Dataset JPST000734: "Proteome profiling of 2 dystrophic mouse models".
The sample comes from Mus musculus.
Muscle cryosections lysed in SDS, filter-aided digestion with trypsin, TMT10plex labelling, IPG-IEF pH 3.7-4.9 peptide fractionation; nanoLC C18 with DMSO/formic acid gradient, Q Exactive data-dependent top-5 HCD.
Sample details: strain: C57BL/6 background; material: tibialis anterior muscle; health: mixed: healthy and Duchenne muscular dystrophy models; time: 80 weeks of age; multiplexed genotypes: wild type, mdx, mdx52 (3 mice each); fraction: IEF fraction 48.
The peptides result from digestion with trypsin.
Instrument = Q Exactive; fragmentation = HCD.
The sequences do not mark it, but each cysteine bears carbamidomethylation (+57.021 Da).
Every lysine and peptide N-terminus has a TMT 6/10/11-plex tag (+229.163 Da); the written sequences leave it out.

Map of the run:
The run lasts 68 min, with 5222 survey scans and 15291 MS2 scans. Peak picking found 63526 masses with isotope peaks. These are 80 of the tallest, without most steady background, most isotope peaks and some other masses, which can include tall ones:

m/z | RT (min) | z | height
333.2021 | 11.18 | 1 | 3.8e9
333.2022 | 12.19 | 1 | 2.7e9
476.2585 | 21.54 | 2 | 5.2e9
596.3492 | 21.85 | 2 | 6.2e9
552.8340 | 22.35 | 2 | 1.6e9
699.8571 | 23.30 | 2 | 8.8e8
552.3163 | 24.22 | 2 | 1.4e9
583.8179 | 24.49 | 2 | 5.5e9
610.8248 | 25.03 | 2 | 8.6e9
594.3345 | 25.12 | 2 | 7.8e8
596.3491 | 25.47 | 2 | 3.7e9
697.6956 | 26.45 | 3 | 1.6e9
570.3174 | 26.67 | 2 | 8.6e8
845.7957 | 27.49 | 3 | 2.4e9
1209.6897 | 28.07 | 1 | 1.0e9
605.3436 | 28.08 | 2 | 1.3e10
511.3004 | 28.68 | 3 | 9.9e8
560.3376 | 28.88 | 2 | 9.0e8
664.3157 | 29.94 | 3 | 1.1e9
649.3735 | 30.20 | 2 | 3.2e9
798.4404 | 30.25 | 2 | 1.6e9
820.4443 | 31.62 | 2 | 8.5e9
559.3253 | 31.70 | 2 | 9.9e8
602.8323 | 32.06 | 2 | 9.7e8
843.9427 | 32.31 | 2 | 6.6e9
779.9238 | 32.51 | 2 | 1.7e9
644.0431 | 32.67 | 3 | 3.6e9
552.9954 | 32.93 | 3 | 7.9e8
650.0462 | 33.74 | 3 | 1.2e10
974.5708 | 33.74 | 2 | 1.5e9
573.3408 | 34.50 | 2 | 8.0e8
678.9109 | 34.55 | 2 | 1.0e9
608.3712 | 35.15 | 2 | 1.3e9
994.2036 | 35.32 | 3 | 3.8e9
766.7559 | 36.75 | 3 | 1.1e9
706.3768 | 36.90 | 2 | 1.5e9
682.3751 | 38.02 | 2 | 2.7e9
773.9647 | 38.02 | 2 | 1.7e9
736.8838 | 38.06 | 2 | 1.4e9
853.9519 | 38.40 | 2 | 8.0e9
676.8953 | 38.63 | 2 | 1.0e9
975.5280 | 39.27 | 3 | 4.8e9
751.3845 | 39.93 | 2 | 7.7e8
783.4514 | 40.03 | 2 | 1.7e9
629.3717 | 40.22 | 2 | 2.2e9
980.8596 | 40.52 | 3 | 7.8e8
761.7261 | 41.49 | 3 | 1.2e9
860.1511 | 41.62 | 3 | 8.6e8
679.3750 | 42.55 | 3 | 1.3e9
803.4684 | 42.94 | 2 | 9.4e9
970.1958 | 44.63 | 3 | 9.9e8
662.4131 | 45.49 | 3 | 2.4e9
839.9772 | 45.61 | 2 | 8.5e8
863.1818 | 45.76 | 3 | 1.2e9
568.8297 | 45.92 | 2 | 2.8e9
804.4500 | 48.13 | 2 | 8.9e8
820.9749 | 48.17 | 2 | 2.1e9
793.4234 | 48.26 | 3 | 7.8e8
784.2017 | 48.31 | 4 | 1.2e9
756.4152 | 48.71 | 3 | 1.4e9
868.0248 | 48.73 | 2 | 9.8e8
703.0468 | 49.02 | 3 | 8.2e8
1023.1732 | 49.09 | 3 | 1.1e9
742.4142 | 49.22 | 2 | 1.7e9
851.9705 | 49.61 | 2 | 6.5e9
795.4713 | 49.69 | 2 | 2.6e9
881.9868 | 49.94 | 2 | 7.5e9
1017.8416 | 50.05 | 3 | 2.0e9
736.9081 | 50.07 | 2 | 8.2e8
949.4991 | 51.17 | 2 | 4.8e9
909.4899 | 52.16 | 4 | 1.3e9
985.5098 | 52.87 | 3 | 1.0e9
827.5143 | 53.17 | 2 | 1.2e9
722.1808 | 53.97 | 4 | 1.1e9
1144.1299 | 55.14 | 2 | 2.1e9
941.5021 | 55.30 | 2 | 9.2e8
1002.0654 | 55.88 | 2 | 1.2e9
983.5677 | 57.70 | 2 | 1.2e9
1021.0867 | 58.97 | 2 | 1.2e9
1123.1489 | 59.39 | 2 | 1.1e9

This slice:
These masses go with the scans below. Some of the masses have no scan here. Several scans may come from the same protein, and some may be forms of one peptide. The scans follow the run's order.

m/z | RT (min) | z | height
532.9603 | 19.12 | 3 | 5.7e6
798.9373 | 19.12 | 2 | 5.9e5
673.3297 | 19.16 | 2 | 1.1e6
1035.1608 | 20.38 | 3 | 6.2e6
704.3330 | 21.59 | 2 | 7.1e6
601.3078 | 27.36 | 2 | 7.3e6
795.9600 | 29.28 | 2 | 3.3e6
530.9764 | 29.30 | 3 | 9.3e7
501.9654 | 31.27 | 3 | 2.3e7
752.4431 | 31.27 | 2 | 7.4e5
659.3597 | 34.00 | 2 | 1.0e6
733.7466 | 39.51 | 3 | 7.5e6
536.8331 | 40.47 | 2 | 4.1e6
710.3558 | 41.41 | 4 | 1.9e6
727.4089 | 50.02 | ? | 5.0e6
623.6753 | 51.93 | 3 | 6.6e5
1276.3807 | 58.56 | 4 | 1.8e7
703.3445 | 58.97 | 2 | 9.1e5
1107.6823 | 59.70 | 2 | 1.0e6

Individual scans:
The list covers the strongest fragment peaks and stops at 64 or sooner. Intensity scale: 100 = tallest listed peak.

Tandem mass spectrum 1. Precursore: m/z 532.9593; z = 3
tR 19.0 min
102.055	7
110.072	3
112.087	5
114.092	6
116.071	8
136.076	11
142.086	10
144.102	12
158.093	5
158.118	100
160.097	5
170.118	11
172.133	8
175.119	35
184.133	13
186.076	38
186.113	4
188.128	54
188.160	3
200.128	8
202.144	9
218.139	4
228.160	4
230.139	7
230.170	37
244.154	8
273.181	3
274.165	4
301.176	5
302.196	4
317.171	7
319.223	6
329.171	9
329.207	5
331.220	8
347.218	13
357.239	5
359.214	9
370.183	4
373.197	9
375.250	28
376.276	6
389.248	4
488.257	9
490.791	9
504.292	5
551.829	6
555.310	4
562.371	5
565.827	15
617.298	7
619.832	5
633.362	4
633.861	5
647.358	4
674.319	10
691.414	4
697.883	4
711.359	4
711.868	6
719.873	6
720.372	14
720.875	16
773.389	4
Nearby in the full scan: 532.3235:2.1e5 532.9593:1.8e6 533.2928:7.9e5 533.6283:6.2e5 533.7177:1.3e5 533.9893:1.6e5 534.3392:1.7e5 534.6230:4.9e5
Assignment: EEEGVKYER (0.99)
What each peak is: 102.06 = imm E, 112.09 = imm R-17, 136.08 = imm Y, 158.09 = y1-17, 175.12 = y1, 230.17 = intact tag, 331.22 = a1, 359.21 = b1, 488.26 = b2, 490.79 = y6^2, 555.31 = y7^2, 565.83 = b6^2, 617.30 = b3, 619.83 = y8^2, 647.36 = b7^2, 674.32 = b4, 773.39 = b5

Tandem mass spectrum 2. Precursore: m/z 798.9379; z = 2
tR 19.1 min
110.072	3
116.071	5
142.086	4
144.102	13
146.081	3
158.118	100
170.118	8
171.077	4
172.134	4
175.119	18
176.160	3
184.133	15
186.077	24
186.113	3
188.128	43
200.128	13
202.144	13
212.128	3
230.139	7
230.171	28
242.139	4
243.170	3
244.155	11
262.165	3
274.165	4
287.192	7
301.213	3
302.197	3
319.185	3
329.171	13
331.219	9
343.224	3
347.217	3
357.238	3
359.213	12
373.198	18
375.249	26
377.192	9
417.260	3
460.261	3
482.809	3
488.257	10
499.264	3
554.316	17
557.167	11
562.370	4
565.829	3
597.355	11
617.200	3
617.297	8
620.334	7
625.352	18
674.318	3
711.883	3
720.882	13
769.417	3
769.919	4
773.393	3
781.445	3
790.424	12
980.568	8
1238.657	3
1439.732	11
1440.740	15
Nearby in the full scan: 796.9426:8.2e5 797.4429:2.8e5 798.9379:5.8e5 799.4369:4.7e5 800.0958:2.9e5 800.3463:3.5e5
The same neutral mass as scan 1, in a different charge state and at about the same time. Recurring here: that scan's b1, b2, b3, b4, b5, b6^2 and y1.
Assignment: EEEGVKYER (0.99)
What each peak is: 175.12 = y1, 230.17 = intact tag, 331.22 = a1, 359.21 = b1, 460.26 = a2, 488.26 = b2, 565.83 = b6^2, 617.30 = b3, 674.32 = b4, 711.88 = b8^2, 773.39 = b5, 790.42 = precursor-17^2, 980.57 = y6, 1238.66 = y8

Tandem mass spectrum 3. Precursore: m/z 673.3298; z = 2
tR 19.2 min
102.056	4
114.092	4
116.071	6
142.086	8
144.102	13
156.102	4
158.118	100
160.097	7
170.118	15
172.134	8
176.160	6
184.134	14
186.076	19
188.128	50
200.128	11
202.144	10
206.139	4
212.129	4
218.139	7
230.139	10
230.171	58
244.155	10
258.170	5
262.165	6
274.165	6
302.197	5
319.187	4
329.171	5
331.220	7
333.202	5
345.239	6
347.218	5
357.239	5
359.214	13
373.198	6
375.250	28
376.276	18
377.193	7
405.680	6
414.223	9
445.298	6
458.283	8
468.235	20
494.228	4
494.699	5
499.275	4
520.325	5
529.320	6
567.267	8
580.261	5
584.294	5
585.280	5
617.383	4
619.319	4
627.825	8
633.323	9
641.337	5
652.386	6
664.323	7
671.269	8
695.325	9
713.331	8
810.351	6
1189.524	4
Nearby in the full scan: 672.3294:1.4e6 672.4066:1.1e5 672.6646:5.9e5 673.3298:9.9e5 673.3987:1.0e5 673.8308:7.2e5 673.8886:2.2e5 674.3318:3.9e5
Assignment: EVAENCK and a calcium ion in place of two protons (+37.947 Da), position not fixed by the fragments (0.40)
What each peak is: 102.06 = imm E, 230.17 = intact tag, 331.22 = a1, 359.21 = b1, 376.28 = y1, 458.28 = b2, 494.23 = y6^2, 529.32 = b3, 633.32 = y3-17, 664.32 = precursor-18^2, 810.35 = b5

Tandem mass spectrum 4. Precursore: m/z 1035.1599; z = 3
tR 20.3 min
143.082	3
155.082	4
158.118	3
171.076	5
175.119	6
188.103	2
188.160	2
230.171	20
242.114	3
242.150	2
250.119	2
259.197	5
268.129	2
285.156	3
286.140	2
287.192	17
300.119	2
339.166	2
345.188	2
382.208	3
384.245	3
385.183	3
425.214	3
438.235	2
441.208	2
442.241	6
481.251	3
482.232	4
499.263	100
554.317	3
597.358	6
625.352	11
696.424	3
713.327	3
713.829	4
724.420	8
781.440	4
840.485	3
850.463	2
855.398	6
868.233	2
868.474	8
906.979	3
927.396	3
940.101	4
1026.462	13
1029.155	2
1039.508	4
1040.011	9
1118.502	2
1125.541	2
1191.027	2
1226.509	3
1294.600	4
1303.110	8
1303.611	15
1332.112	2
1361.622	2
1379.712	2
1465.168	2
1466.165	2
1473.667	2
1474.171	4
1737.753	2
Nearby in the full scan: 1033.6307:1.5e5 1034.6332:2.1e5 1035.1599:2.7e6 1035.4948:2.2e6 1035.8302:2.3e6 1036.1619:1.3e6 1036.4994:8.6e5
Assignment: GPP[Oxidation]GAVGSP[Oxidation]GVNGAP[Oxidation]GEAGRDGNPGSDGPP[Oxidation]GR (0.40)
What each peak is: 143.08 = int. P[Oxidation]G-28, 155.08 = int. PG, 171.08 = int. P[Oxidation]G, 175.12 = y1, 230.17 = intact tag, 242.11 = int. P[Oxidation]GA, 259.20 = a1, 268.13 = int. PP[Oxidation]G, 285.16 = int. GAVG, 287.19 = b1, 300.12 = int. P[Oxidation]GE, 339.17 = int. PP[Oxidation]GA, 345.19 = y3, 384.25 = b2, 425.21 = y4-17, 438.24 = int. PP[Oxidation]GAV, 441.21 = int. P[Oxidation]GVNG, 442.24 = y4, 482.23 = y5-17, 499.26 = y5, 554.32 = b4, 597.36 = a5, 625.35 = b5, 696.42 = a6, 713.33 = y15^2, 713.83 = y15^2 M+1, 724.42 = b6, 781.44 = b7, 850.46 = b8-18, 855.40 = y9, 868.47 = b8, 1026.46 = y11, 1029.16 = precursor-18^3, 1039.51 = b21^2, 1040.01 = b21^2 M+1, 1118.50 = y24^2, 1294.60 = b27-17^2, 1303.11 = b27^2, 1303.61 = b27^2 M+1, 1379.71 = b14, 1465.17 = b31^2

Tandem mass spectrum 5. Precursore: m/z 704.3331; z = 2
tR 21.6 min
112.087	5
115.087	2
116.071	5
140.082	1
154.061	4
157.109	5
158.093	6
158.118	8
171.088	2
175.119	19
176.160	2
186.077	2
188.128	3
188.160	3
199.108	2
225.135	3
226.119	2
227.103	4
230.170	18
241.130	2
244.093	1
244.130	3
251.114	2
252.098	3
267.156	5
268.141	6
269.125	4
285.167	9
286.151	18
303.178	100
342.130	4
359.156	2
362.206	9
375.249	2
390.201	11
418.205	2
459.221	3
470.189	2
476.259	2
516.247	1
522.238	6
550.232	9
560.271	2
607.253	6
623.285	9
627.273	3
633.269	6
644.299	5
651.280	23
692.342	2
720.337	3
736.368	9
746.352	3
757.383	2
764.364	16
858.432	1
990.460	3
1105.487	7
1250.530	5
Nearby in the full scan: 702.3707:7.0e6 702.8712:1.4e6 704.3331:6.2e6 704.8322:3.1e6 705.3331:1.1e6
Assignment: CCTLPEDQR (0.99)
What each peak is: 112.09 = imm R-17, 157.11 = y1-18, 158.09 = y1-17, 175.12 = y1, 199.11 = int. PE-28, 227.10 = int. PE, 230.17 = intact tag, 244.09 = int. DQ, 285.17 = y2-18, 286.15 = y2-17, 303.18 = y2, 342.13 = int. PED, 362.21 = a1, 390.20 = b1, 418.21 = y3, 470.19 = int. PEDQ, 522.24 = a2, 550.23 = b2, 623.29 = a3, 627.27 = y5-17, 633.27 = b3-18, 644.30 = y5, 651.28 = b3, 736.37 = a4, 746.35 = b4-18, 757.38 = y6, 764.36 = b4, 858.43 = y7, 990.46 = b6, 1105.49 = b7

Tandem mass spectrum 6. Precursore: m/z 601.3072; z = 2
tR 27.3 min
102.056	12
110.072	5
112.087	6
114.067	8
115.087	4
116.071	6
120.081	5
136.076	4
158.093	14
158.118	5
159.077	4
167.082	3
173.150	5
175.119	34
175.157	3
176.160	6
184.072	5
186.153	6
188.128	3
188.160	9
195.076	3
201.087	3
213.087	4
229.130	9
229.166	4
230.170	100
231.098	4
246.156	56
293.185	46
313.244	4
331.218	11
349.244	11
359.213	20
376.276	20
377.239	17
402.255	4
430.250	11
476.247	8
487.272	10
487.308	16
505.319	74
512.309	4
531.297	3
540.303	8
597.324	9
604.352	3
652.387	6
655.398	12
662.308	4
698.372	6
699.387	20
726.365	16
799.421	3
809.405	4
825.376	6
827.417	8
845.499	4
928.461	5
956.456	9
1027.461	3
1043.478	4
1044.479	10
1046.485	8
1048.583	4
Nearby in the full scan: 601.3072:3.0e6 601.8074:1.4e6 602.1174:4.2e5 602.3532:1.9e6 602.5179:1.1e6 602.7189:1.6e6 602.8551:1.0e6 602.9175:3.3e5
Assignment: FYGETEAR (0.99)
What each peak is: 102.06 = imm E, 112.09 = imm R-17, 120.08 = imm F, 136.08 = imm Y, 158.09 = y1-17, 175.12 = y1, 229.13 = y2-17, 230.17 = intact tag, 246.16 = y2, 349.24 = a1, 377.24 = b1, 476.25 = y4, 512.31 = a2, 540.30 = b2, 597.32 = b3, 662.31 = y6, 698.37 = a4, 726.37 = b4, 799.42 = a5, 809.41 = b5-18, 825.38 = y7, 827.42 = b5, 928.46 = a6, 956.46 = b6

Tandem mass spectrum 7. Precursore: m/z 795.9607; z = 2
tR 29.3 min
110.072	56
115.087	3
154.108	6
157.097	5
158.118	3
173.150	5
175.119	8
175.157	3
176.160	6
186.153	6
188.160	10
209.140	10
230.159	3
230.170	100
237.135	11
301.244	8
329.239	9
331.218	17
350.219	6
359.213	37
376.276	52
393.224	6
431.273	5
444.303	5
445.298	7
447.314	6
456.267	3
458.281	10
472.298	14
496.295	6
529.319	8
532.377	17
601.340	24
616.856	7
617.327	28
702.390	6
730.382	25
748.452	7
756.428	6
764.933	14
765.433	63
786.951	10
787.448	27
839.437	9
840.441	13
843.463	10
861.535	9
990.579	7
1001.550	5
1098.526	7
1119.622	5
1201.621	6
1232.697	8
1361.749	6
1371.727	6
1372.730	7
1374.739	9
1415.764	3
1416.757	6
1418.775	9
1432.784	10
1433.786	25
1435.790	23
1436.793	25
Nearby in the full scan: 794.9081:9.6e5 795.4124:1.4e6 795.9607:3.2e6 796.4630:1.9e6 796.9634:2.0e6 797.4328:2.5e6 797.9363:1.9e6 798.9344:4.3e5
Assignment: EIEELKSER (0.99)
What each peak is: 175.12 = y1, 230.17 = intact tag, 331.22 = a1, 359.21 = b1, 431.27 = y5^2, 444.30 = a2, 472.30 = b2, 601.34 = b3, 616.86 = y8^2, 702.39 = a4, 730.38 = b4, 748.45 = y4, 786.95 = precursor-18^2, 787.45 = precursor-17^2, 843.46 = b5, 861.54 = y5, 990.58 = y6, 1119.62 = y7, 1232.70 = y8

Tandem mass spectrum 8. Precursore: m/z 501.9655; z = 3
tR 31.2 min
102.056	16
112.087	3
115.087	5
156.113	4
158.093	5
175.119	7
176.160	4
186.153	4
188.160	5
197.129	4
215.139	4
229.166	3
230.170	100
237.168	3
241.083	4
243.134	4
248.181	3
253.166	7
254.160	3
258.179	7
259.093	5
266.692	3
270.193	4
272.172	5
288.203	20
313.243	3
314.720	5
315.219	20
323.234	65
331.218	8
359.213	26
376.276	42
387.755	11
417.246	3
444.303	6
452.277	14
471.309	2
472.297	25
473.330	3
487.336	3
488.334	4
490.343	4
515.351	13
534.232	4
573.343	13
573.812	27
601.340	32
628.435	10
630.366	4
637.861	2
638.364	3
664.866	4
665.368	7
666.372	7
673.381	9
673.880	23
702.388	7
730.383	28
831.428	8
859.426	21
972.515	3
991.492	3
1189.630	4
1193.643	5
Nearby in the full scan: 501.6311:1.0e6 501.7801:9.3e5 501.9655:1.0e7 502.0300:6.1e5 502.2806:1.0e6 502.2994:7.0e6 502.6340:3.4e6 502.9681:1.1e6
Assignment: ELEEELRK (0.98)
What each peak is: 102.06 = imm E, 112.09 = imm R-17, 215.14 = int. LE-28, 230.17 = intact tag, 241.08 = int. EE-18, 243.13 = int. LE, 258.18 = y2-17^2, 259.09 = int. EE, 266.69 = y2^2, 270.19 = int. LR, 314.72 = y3-17^2, 323.23 = y3^2, 331.22 = a1, 359.21 = b1, 376.28 = y1, 387.76 = y4^2, 444.30 = a2, 452.28 = y5^2, 472.30 = b2, 515.35 = y2-17, 573.34 = y7^2, 601.34 = b3, 628.44 = y3-17, 702.39 = a4, 730.38 = b4, 831.43 = a5, 859.43 = b5, 972.52 = b6

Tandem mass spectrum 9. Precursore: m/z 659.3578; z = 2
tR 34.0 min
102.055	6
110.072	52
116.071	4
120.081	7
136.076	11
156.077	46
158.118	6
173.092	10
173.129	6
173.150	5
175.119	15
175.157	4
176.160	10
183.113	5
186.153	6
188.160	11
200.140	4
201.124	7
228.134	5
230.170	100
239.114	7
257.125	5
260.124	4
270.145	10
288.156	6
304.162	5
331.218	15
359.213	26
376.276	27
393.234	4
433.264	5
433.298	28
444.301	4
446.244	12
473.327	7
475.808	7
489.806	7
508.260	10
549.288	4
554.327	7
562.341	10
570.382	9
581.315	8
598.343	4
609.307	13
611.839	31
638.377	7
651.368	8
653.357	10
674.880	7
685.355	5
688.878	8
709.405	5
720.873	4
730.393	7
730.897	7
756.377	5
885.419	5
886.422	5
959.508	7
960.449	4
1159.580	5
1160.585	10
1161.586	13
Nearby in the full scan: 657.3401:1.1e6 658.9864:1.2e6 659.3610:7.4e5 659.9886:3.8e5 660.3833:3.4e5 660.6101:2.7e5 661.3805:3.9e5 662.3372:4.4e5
Assignment: ESYFEGK (0.99)
What each peak is: 102.06 = imm E, 120.08 = imm F, 136.08 = imm Y, 230.17 = intact tag, 331.22 = a1, 359.21 = b1, 376.28 = y1, 433.30 = y2, 446.24 = b2, 562.34 = y3, 581.32 = a3, 609.31 = b3, 709.41 = y4, 756.38 = b4, 885.42 = b5, 886.42 = b5 M+1, 959.51 = y6

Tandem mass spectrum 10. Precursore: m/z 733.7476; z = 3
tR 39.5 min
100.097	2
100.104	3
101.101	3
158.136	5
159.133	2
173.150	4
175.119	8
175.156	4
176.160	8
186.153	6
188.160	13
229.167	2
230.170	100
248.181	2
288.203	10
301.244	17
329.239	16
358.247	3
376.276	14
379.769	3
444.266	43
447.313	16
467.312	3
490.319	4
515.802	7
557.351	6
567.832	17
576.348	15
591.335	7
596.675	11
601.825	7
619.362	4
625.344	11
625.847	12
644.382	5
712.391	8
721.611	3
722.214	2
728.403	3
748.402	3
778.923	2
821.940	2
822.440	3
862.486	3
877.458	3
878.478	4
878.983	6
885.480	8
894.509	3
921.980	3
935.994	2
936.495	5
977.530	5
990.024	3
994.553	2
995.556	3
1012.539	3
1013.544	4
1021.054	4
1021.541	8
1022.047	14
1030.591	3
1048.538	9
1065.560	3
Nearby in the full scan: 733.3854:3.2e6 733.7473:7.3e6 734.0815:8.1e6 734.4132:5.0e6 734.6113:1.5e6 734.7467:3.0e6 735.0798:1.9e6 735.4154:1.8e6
Assignment: VDLSTSTDW[Dioxidation]KEAK (0.90)
What each peak is: 230.17 = intact tag, 301.24 = a1, 329.24 = b1, 376.28 = y1, 444.27 = b2, 447.31 = y2, 467.31 = y4^2, 557.35 = b3, 567.83 = y5-17^2, 625.34 = y6-17^2, 625.85 = y6-17^2 M+1, 644.38 = b4, 821.94 = y10^2, 822.44 = y10^2 M+1, 878.48 = y11^2, 878.98 = y11^2 M+1, 935.99 = y12^2, 936.50 = y12^2 M+1, 1048.54 = b8

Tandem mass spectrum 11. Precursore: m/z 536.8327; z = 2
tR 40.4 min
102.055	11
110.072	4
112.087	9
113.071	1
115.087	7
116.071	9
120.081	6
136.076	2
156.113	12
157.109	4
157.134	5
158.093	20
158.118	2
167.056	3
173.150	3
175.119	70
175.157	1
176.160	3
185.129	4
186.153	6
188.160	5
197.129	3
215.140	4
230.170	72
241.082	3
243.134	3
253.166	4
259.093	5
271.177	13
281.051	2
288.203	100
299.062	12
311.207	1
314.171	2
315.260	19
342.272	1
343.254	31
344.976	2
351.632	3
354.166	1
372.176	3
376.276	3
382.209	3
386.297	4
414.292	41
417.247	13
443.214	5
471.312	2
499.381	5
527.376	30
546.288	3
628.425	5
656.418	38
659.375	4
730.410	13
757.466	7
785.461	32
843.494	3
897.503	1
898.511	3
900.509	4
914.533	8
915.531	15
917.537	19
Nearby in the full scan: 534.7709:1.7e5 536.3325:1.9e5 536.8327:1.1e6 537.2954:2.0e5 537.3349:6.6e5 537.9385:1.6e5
Assignment: IAIEEIR (0.85); or LALEELR (0.15)
Mass alone cannot separate the I and L versions.
What each peak is, taking the likeliest candidate: 102.06 = imm E, 112.09 = imm R-17, 157.11 = y1-18, 157.13 = int. AI-28, 158.09 = y1-17, 175.12 = y1, 185.13 = int. AI, 215.14 = int. IE-28, 230.17 = intact tag, 241.08 = int. EE-18, 243.13 = int. IE, 259.09 = int. EE, 271.18 = y2-17, 288.20 = y2, 314.17 = int. AIE, 315.26 = a1, 343.25 = b1, 354.17 = int. IEE-18, 372.18 = int. IEE, 386.30 = a2, 414.29 = b2, 417.25 = y3, 443.21 = int. AIEE, 499.38 = a3, 527.38 = b3, 546.29 = y4, 628.43 = a4, 656.42 = b4, 659.38 = y5, 730.41 = y6, 757.47 = a5, 785.46 = b5

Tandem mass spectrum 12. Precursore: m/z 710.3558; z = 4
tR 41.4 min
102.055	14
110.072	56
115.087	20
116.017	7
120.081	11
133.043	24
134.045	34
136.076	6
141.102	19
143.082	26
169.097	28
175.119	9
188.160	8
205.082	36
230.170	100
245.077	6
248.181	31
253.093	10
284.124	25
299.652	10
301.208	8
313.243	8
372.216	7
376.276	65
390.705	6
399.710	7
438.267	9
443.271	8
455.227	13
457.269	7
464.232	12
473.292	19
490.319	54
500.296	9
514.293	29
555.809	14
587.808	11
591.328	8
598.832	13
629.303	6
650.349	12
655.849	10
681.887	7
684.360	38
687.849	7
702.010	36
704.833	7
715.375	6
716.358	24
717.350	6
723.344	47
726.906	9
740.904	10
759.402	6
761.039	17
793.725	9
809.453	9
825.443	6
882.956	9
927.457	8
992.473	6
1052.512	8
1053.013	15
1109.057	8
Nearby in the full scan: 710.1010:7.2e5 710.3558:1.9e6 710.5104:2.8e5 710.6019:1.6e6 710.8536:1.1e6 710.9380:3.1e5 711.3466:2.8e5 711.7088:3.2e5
Assignment: not identified

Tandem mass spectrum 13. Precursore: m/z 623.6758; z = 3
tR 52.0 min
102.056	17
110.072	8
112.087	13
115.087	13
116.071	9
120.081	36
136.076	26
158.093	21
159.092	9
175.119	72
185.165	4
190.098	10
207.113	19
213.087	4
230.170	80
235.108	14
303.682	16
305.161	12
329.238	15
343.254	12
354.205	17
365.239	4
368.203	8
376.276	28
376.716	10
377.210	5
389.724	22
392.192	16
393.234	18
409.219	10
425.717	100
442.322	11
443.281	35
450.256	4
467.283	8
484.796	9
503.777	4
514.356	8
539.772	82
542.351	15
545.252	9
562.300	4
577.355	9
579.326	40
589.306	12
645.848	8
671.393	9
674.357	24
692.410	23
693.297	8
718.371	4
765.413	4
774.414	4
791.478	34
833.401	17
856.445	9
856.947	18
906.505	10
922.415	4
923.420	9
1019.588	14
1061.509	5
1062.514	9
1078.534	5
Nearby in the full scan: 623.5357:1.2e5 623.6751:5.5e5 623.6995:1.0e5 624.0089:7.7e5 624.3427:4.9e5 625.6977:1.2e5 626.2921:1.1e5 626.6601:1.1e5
Assignment: YGREDLDVLGLSFR (0.99)
What each peak is: 102.06 = imm E, 112.09 = imm R-17, 120.08 = imm F, 136.08 = imm Y, 158.09 = y1-17, 175.12 = y1, 207.11 = int. SF-28, 230.17 = intact tag, 235.11 = int. SF, 303.68 = b3^2, 305.16 = y2-17, 365.24 = a1, 368.20 = b4^2, 392.19 = y3-17, 393.23 = b1, 409.22 = y3, 425.72 = b5^2, 450.26 = b2, 539.77 = b7^2, 562.30 = y5-17, 579.33 = y5, 589.31 = b8^2, 645.85 = b9^2, 674.36 = b10^2, 692.41 = y6, 718.37 = b4-17, 765.41 = b12-18^2, 774.41 = b12^2, 791.48 = y7, 833.40 = b5-17, 906.51 = y8, 1019.59 = y9, 1061.51 = b7-17, 1078.53 = b7

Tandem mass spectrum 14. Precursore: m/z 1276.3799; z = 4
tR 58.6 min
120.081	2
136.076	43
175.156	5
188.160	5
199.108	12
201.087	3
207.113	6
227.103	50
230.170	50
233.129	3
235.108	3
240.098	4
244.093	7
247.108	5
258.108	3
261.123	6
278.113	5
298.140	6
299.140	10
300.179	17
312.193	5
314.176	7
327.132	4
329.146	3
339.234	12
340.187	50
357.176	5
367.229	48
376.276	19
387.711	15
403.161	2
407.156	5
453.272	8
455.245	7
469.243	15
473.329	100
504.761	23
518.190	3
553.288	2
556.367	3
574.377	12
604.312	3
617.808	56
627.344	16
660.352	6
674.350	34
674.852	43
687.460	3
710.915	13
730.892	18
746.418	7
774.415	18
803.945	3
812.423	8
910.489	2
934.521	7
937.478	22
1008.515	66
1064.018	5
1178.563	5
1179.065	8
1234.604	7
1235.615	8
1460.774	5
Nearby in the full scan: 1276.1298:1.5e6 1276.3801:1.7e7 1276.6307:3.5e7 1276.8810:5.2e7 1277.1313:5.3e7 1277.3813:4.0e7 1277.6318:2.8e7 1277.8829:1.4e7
Assignment: HPYFYAPELLYYAEQYNEILTQCCAEADKESCLTPK (0.99)
What each peak is: 120.08 = imm F, 136.08 = imm Y, 199.11 = int. TP, 201.09 = int. AE, 207.11 = int. YA-28, 227.10 = int. PE, 230.17 = intact tag, 233.13 = int. PY-28, 235.11 = int. YA, 240.10 = int. EQ-18, 244.09 = int. NE, 258.11 = int. EQ, 261.12 = int. PY, 278.11 = int. YN, 298.14 = int. APE, 299.14 = int. YY-28, 312.19 = int. LTP, 314.18 = b3^2, 327.13 = int. YY, 329.15 = int. AEQ, 339.23 = a1, 340.19 = int. PEL, 357.18 = int. NEI, 367.23 = b1, 376.28 = y1, 387.71 = b4^2, 407.16 = int. YNE, 453.27 = int. PELL, 469.24 = b5^2, 473.33 = y2, 504.76 = b6^2, 553.29 = b7^2, 556.37 = y3-18, 574.38 = y3, 617.81 = b8^2, 627.34 = b3, 674.35 = b9^2, 674.85 = b9^2 M+1, 687.46 = y4, 710.92 = y8^2, 730.89 = b10^2, 746.42 = a4, 774.42 = b4, 803.95 = y10^2, 812.42 = b11^2, 934.52 = y6, 937.48 = b5, 1008.52 = b6, 1064.02 = y14^2, 1178.56 = y16^2, 1179.07 = y16^2 M+1, 1234.60 = b8, 1235.62 = b8 M+1, 1460.77 = b10

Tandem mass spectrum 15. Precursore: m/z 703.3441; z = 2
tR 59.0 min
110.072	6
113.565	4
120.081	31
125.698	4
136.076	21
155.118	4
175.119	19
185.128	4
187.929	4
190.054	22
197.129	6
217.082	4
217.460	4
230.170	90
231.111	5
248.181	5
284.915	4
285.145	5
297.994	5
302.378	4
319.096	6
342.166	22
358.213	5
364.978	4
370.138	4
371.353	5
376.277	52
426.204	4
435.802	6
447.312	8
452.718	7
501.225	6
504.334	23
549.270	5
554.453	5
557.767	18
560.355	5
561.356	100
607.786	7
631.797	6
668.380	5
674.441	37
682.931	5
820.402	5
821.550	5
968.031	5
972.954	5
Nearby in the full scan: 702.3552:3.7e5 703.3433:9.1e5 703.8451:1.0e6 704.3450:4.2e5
Assignment: not identified

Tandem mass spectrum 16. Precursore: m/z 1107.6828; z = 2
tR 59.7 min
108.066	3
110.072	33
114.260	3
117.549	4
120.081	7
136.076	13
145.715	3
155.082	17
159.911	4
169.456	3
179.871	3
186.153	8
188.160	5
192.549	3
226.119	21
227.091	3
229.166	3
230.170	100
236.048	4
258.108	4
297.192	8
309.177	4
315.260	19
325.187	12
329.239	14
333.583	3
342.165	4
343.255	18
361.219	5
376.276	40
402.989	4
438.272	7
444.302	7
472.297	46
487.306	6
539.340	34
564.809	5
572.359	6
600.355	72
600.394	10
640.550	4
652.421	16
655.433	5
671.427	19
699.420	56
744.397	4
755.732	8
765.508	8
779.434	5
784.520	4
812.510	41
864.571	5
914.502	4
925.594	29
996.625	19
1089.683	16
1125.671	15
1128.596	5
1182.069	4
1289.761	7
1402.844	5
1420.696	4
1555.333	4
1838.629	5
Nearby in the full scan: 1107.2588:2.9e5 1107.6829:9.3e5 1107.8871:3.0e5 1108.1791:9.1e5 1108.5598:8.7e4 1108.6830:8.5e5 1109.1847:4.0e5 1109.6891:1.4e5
Assignment: IEQVILAEPGAVLLYK (0.99)
What each peak is: 136.08 = imm Y, 155.08 = int. PG, 226.12 = int. PGA, 230.17 = intact tag, 258.11 = int. EQ, 315.26 = a1, 325.19 = int. PGAV, 343.26 = b1, 376.28 = y1, 438.27 = int. PGAVL, 444.30 = a2, 472.30 = b2, 539.34 = y2, 572.36 = a3, 600.36 = b3, 652.42 = y3, 671.43 = a4, 699.42 = b4, 765.51 = y4, 812.51 = b5, 864.57 = y5, 925.59 = b6, 996.63 = b7, 1089.68 = y8, 1125.67 = b8, 1289.76 = y10, 1402.84 = y11

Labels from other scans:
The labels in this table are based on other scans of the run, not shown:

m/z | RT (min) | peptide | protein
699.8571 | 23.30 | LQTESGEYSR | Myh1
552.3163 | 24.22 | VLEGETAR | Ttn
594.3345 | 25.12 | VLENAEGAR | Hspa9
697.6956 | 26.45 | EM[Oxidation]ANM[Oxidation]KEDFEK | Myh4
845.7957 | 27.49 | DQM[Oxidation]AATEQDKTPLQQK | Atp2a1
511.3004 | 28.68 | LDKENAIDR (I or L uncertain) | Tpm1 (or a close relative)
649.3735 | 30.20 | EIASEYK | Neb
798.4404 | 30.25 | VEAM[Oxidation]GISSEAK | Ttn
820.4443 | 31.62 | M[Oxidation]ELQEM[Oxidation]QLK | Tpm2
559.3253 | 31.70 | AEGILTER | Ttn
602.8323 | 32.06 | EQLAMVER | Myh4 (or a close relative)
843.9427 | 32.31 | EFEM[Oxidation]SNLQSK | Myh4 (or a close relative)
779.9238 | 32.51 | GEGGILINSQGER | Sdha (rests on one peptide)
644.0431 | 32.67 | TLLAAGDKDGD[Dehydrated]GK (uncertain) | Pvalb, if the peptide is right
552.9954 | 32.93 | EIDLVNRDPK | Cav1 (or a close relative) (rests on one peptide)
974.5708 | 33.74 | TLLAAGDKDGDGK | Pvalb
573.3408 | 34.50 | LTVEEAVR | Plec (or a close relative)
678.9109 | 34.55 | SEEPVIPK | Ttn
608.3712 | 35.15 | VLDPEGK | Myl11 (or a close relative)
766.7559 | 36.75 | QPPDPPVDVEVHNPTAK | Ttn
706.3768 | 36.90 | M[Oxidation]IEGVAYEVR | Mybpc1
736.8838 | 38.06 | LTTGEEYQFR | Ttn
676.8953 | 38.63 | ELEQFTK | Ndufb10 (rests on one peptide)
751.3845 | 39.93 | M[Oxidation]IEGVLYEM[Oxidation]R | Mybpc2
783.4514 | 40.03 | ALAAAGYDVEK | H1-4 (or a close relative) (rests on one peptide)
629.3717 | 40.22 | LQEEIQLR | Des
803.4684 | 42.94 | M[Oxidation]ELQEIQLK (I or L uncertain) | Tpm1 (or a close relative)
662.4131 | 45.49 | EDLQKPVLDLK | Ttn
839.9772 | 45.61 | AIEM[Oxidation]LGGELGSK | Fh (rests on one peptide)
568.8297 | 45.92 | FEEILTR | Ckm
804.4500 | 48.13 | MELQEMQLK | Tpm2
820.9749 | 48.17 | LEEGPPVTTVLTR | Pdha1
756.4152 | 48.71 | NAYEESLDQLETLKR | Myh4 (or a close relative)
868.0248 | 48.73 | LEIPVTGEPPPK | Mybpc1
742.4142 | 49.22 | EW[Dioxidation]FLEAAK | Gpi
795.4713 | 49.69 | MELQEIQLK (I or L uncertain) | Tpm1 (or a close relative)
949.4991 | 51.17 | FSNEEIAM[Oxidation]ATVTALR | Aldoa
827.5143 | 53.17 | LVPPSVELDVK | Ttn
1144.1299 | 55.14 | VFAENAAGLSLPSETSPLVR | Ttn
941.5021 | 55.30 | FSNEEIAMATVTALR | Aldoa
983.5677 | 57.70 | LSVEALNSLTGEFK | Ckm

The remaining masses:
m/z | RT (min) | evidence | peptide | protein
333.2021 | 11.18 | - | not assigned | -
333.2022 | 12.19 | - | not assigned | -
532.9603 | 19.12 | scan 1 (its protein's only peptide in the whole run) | EEEGVKYER | Deptor (rests on one peptide)
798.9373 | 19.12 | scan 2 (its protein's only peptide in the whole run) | EEEGVKYER | Deptor (rests on one peptide)
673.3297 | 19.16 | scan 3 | EVAENCK + a calcium ion in place of two protons (+37.947 Da) (site open) (only a guess) | Idh3a, if the peptide is right
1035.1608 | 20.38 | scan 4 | GPP[Oxidation]GAVGSP[Oxidation]GVNGAP[Oxidation]GEAGRDGNPGSDGPP[Oxidation]GR (only a guess) | Col1a2, if the peptide is right
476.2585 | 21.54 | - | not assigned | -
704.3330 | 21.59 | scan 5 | CCTLPEDQR | Alb
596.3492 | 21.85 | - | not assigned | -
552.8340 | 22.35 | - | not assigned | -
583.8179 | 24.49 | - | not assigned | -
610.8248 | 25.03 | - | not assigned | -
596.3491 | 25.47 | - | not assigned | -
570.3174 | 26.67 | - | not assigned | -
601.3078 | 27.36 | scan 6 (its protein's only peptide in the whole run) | FYGETEAR | Afg2a (rests on one peptide)
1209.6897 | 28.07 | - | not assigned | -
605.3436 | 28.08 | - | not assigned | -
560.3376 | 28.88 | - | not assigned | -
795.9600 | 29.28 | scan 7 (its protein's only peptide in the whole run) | EIEELKSER | Msl1 (rests on one peptide)
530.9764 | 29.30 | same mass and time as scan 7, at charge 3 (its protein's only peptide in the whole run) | EIEELKSER | Msl1 (rests on one peptide)
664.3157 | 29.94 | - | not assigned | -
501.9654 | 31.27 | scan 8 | ELEEELRK | Spag9
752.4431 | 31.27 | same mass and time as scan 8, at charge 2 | ELEEELRK | Spag9
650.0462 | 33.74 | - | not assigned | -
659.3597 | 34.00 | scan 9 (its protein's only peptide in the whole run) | ESYFEGK | Slc12a7 (rests on one peptide)
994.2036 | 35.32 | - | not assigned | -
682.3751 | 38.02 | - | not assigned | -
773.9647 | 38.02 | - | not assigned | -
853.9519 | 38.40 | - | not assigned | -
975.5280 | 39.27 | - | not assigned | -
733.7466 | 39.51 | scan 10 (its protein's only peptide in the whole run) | VDLSTSTDW[Dioxidation]KEAK | Macrod1 (rests on one peptide)
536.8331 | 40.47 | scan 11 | IAIEEIR | Acad11 (or a close relative)
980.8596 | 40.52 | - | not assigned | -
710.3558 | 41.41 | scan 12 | not assigned | -
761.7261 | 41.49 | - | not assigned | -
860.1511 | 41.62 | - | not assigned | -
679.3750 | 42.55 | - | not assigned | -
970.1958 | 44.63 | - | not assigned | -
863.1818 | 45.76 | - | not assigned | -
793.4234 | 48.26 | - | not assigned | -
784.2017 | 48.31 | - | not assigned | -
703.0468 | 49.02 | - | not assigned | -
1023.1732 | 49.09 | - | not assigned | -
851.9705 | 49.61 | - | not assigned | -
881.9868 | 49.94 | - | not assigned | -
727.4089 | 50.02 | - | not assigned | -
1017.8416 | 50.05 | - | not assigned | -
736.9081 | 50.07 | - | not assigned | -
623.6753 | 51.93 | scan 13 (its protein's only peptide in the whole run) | YGREDLDVLGLSFR | Arrb2 (rests on one peptide)
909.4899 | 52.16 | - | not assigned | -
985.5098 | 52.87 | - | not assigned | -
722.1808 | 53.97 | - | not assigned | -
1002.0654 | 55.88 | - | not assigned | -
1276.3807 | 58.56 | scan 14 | HPYFYAPELLYYAEQYNEILTQCCAEADKESCLTPK | Alb
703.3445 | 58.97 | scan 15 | not assigned | -
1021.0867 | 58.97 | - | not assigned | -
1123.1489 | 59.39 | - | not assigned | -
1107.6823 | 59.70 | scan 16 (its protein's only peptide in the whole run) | IEQVILAEPGAVLLYK | Cog6 (rests on one peptide)

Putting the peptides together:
- Scans 5 and 14: 2 peptides of Albumin (Alb, P07724). These scans cover residues 170-205 and 461-469 of its 608 residues.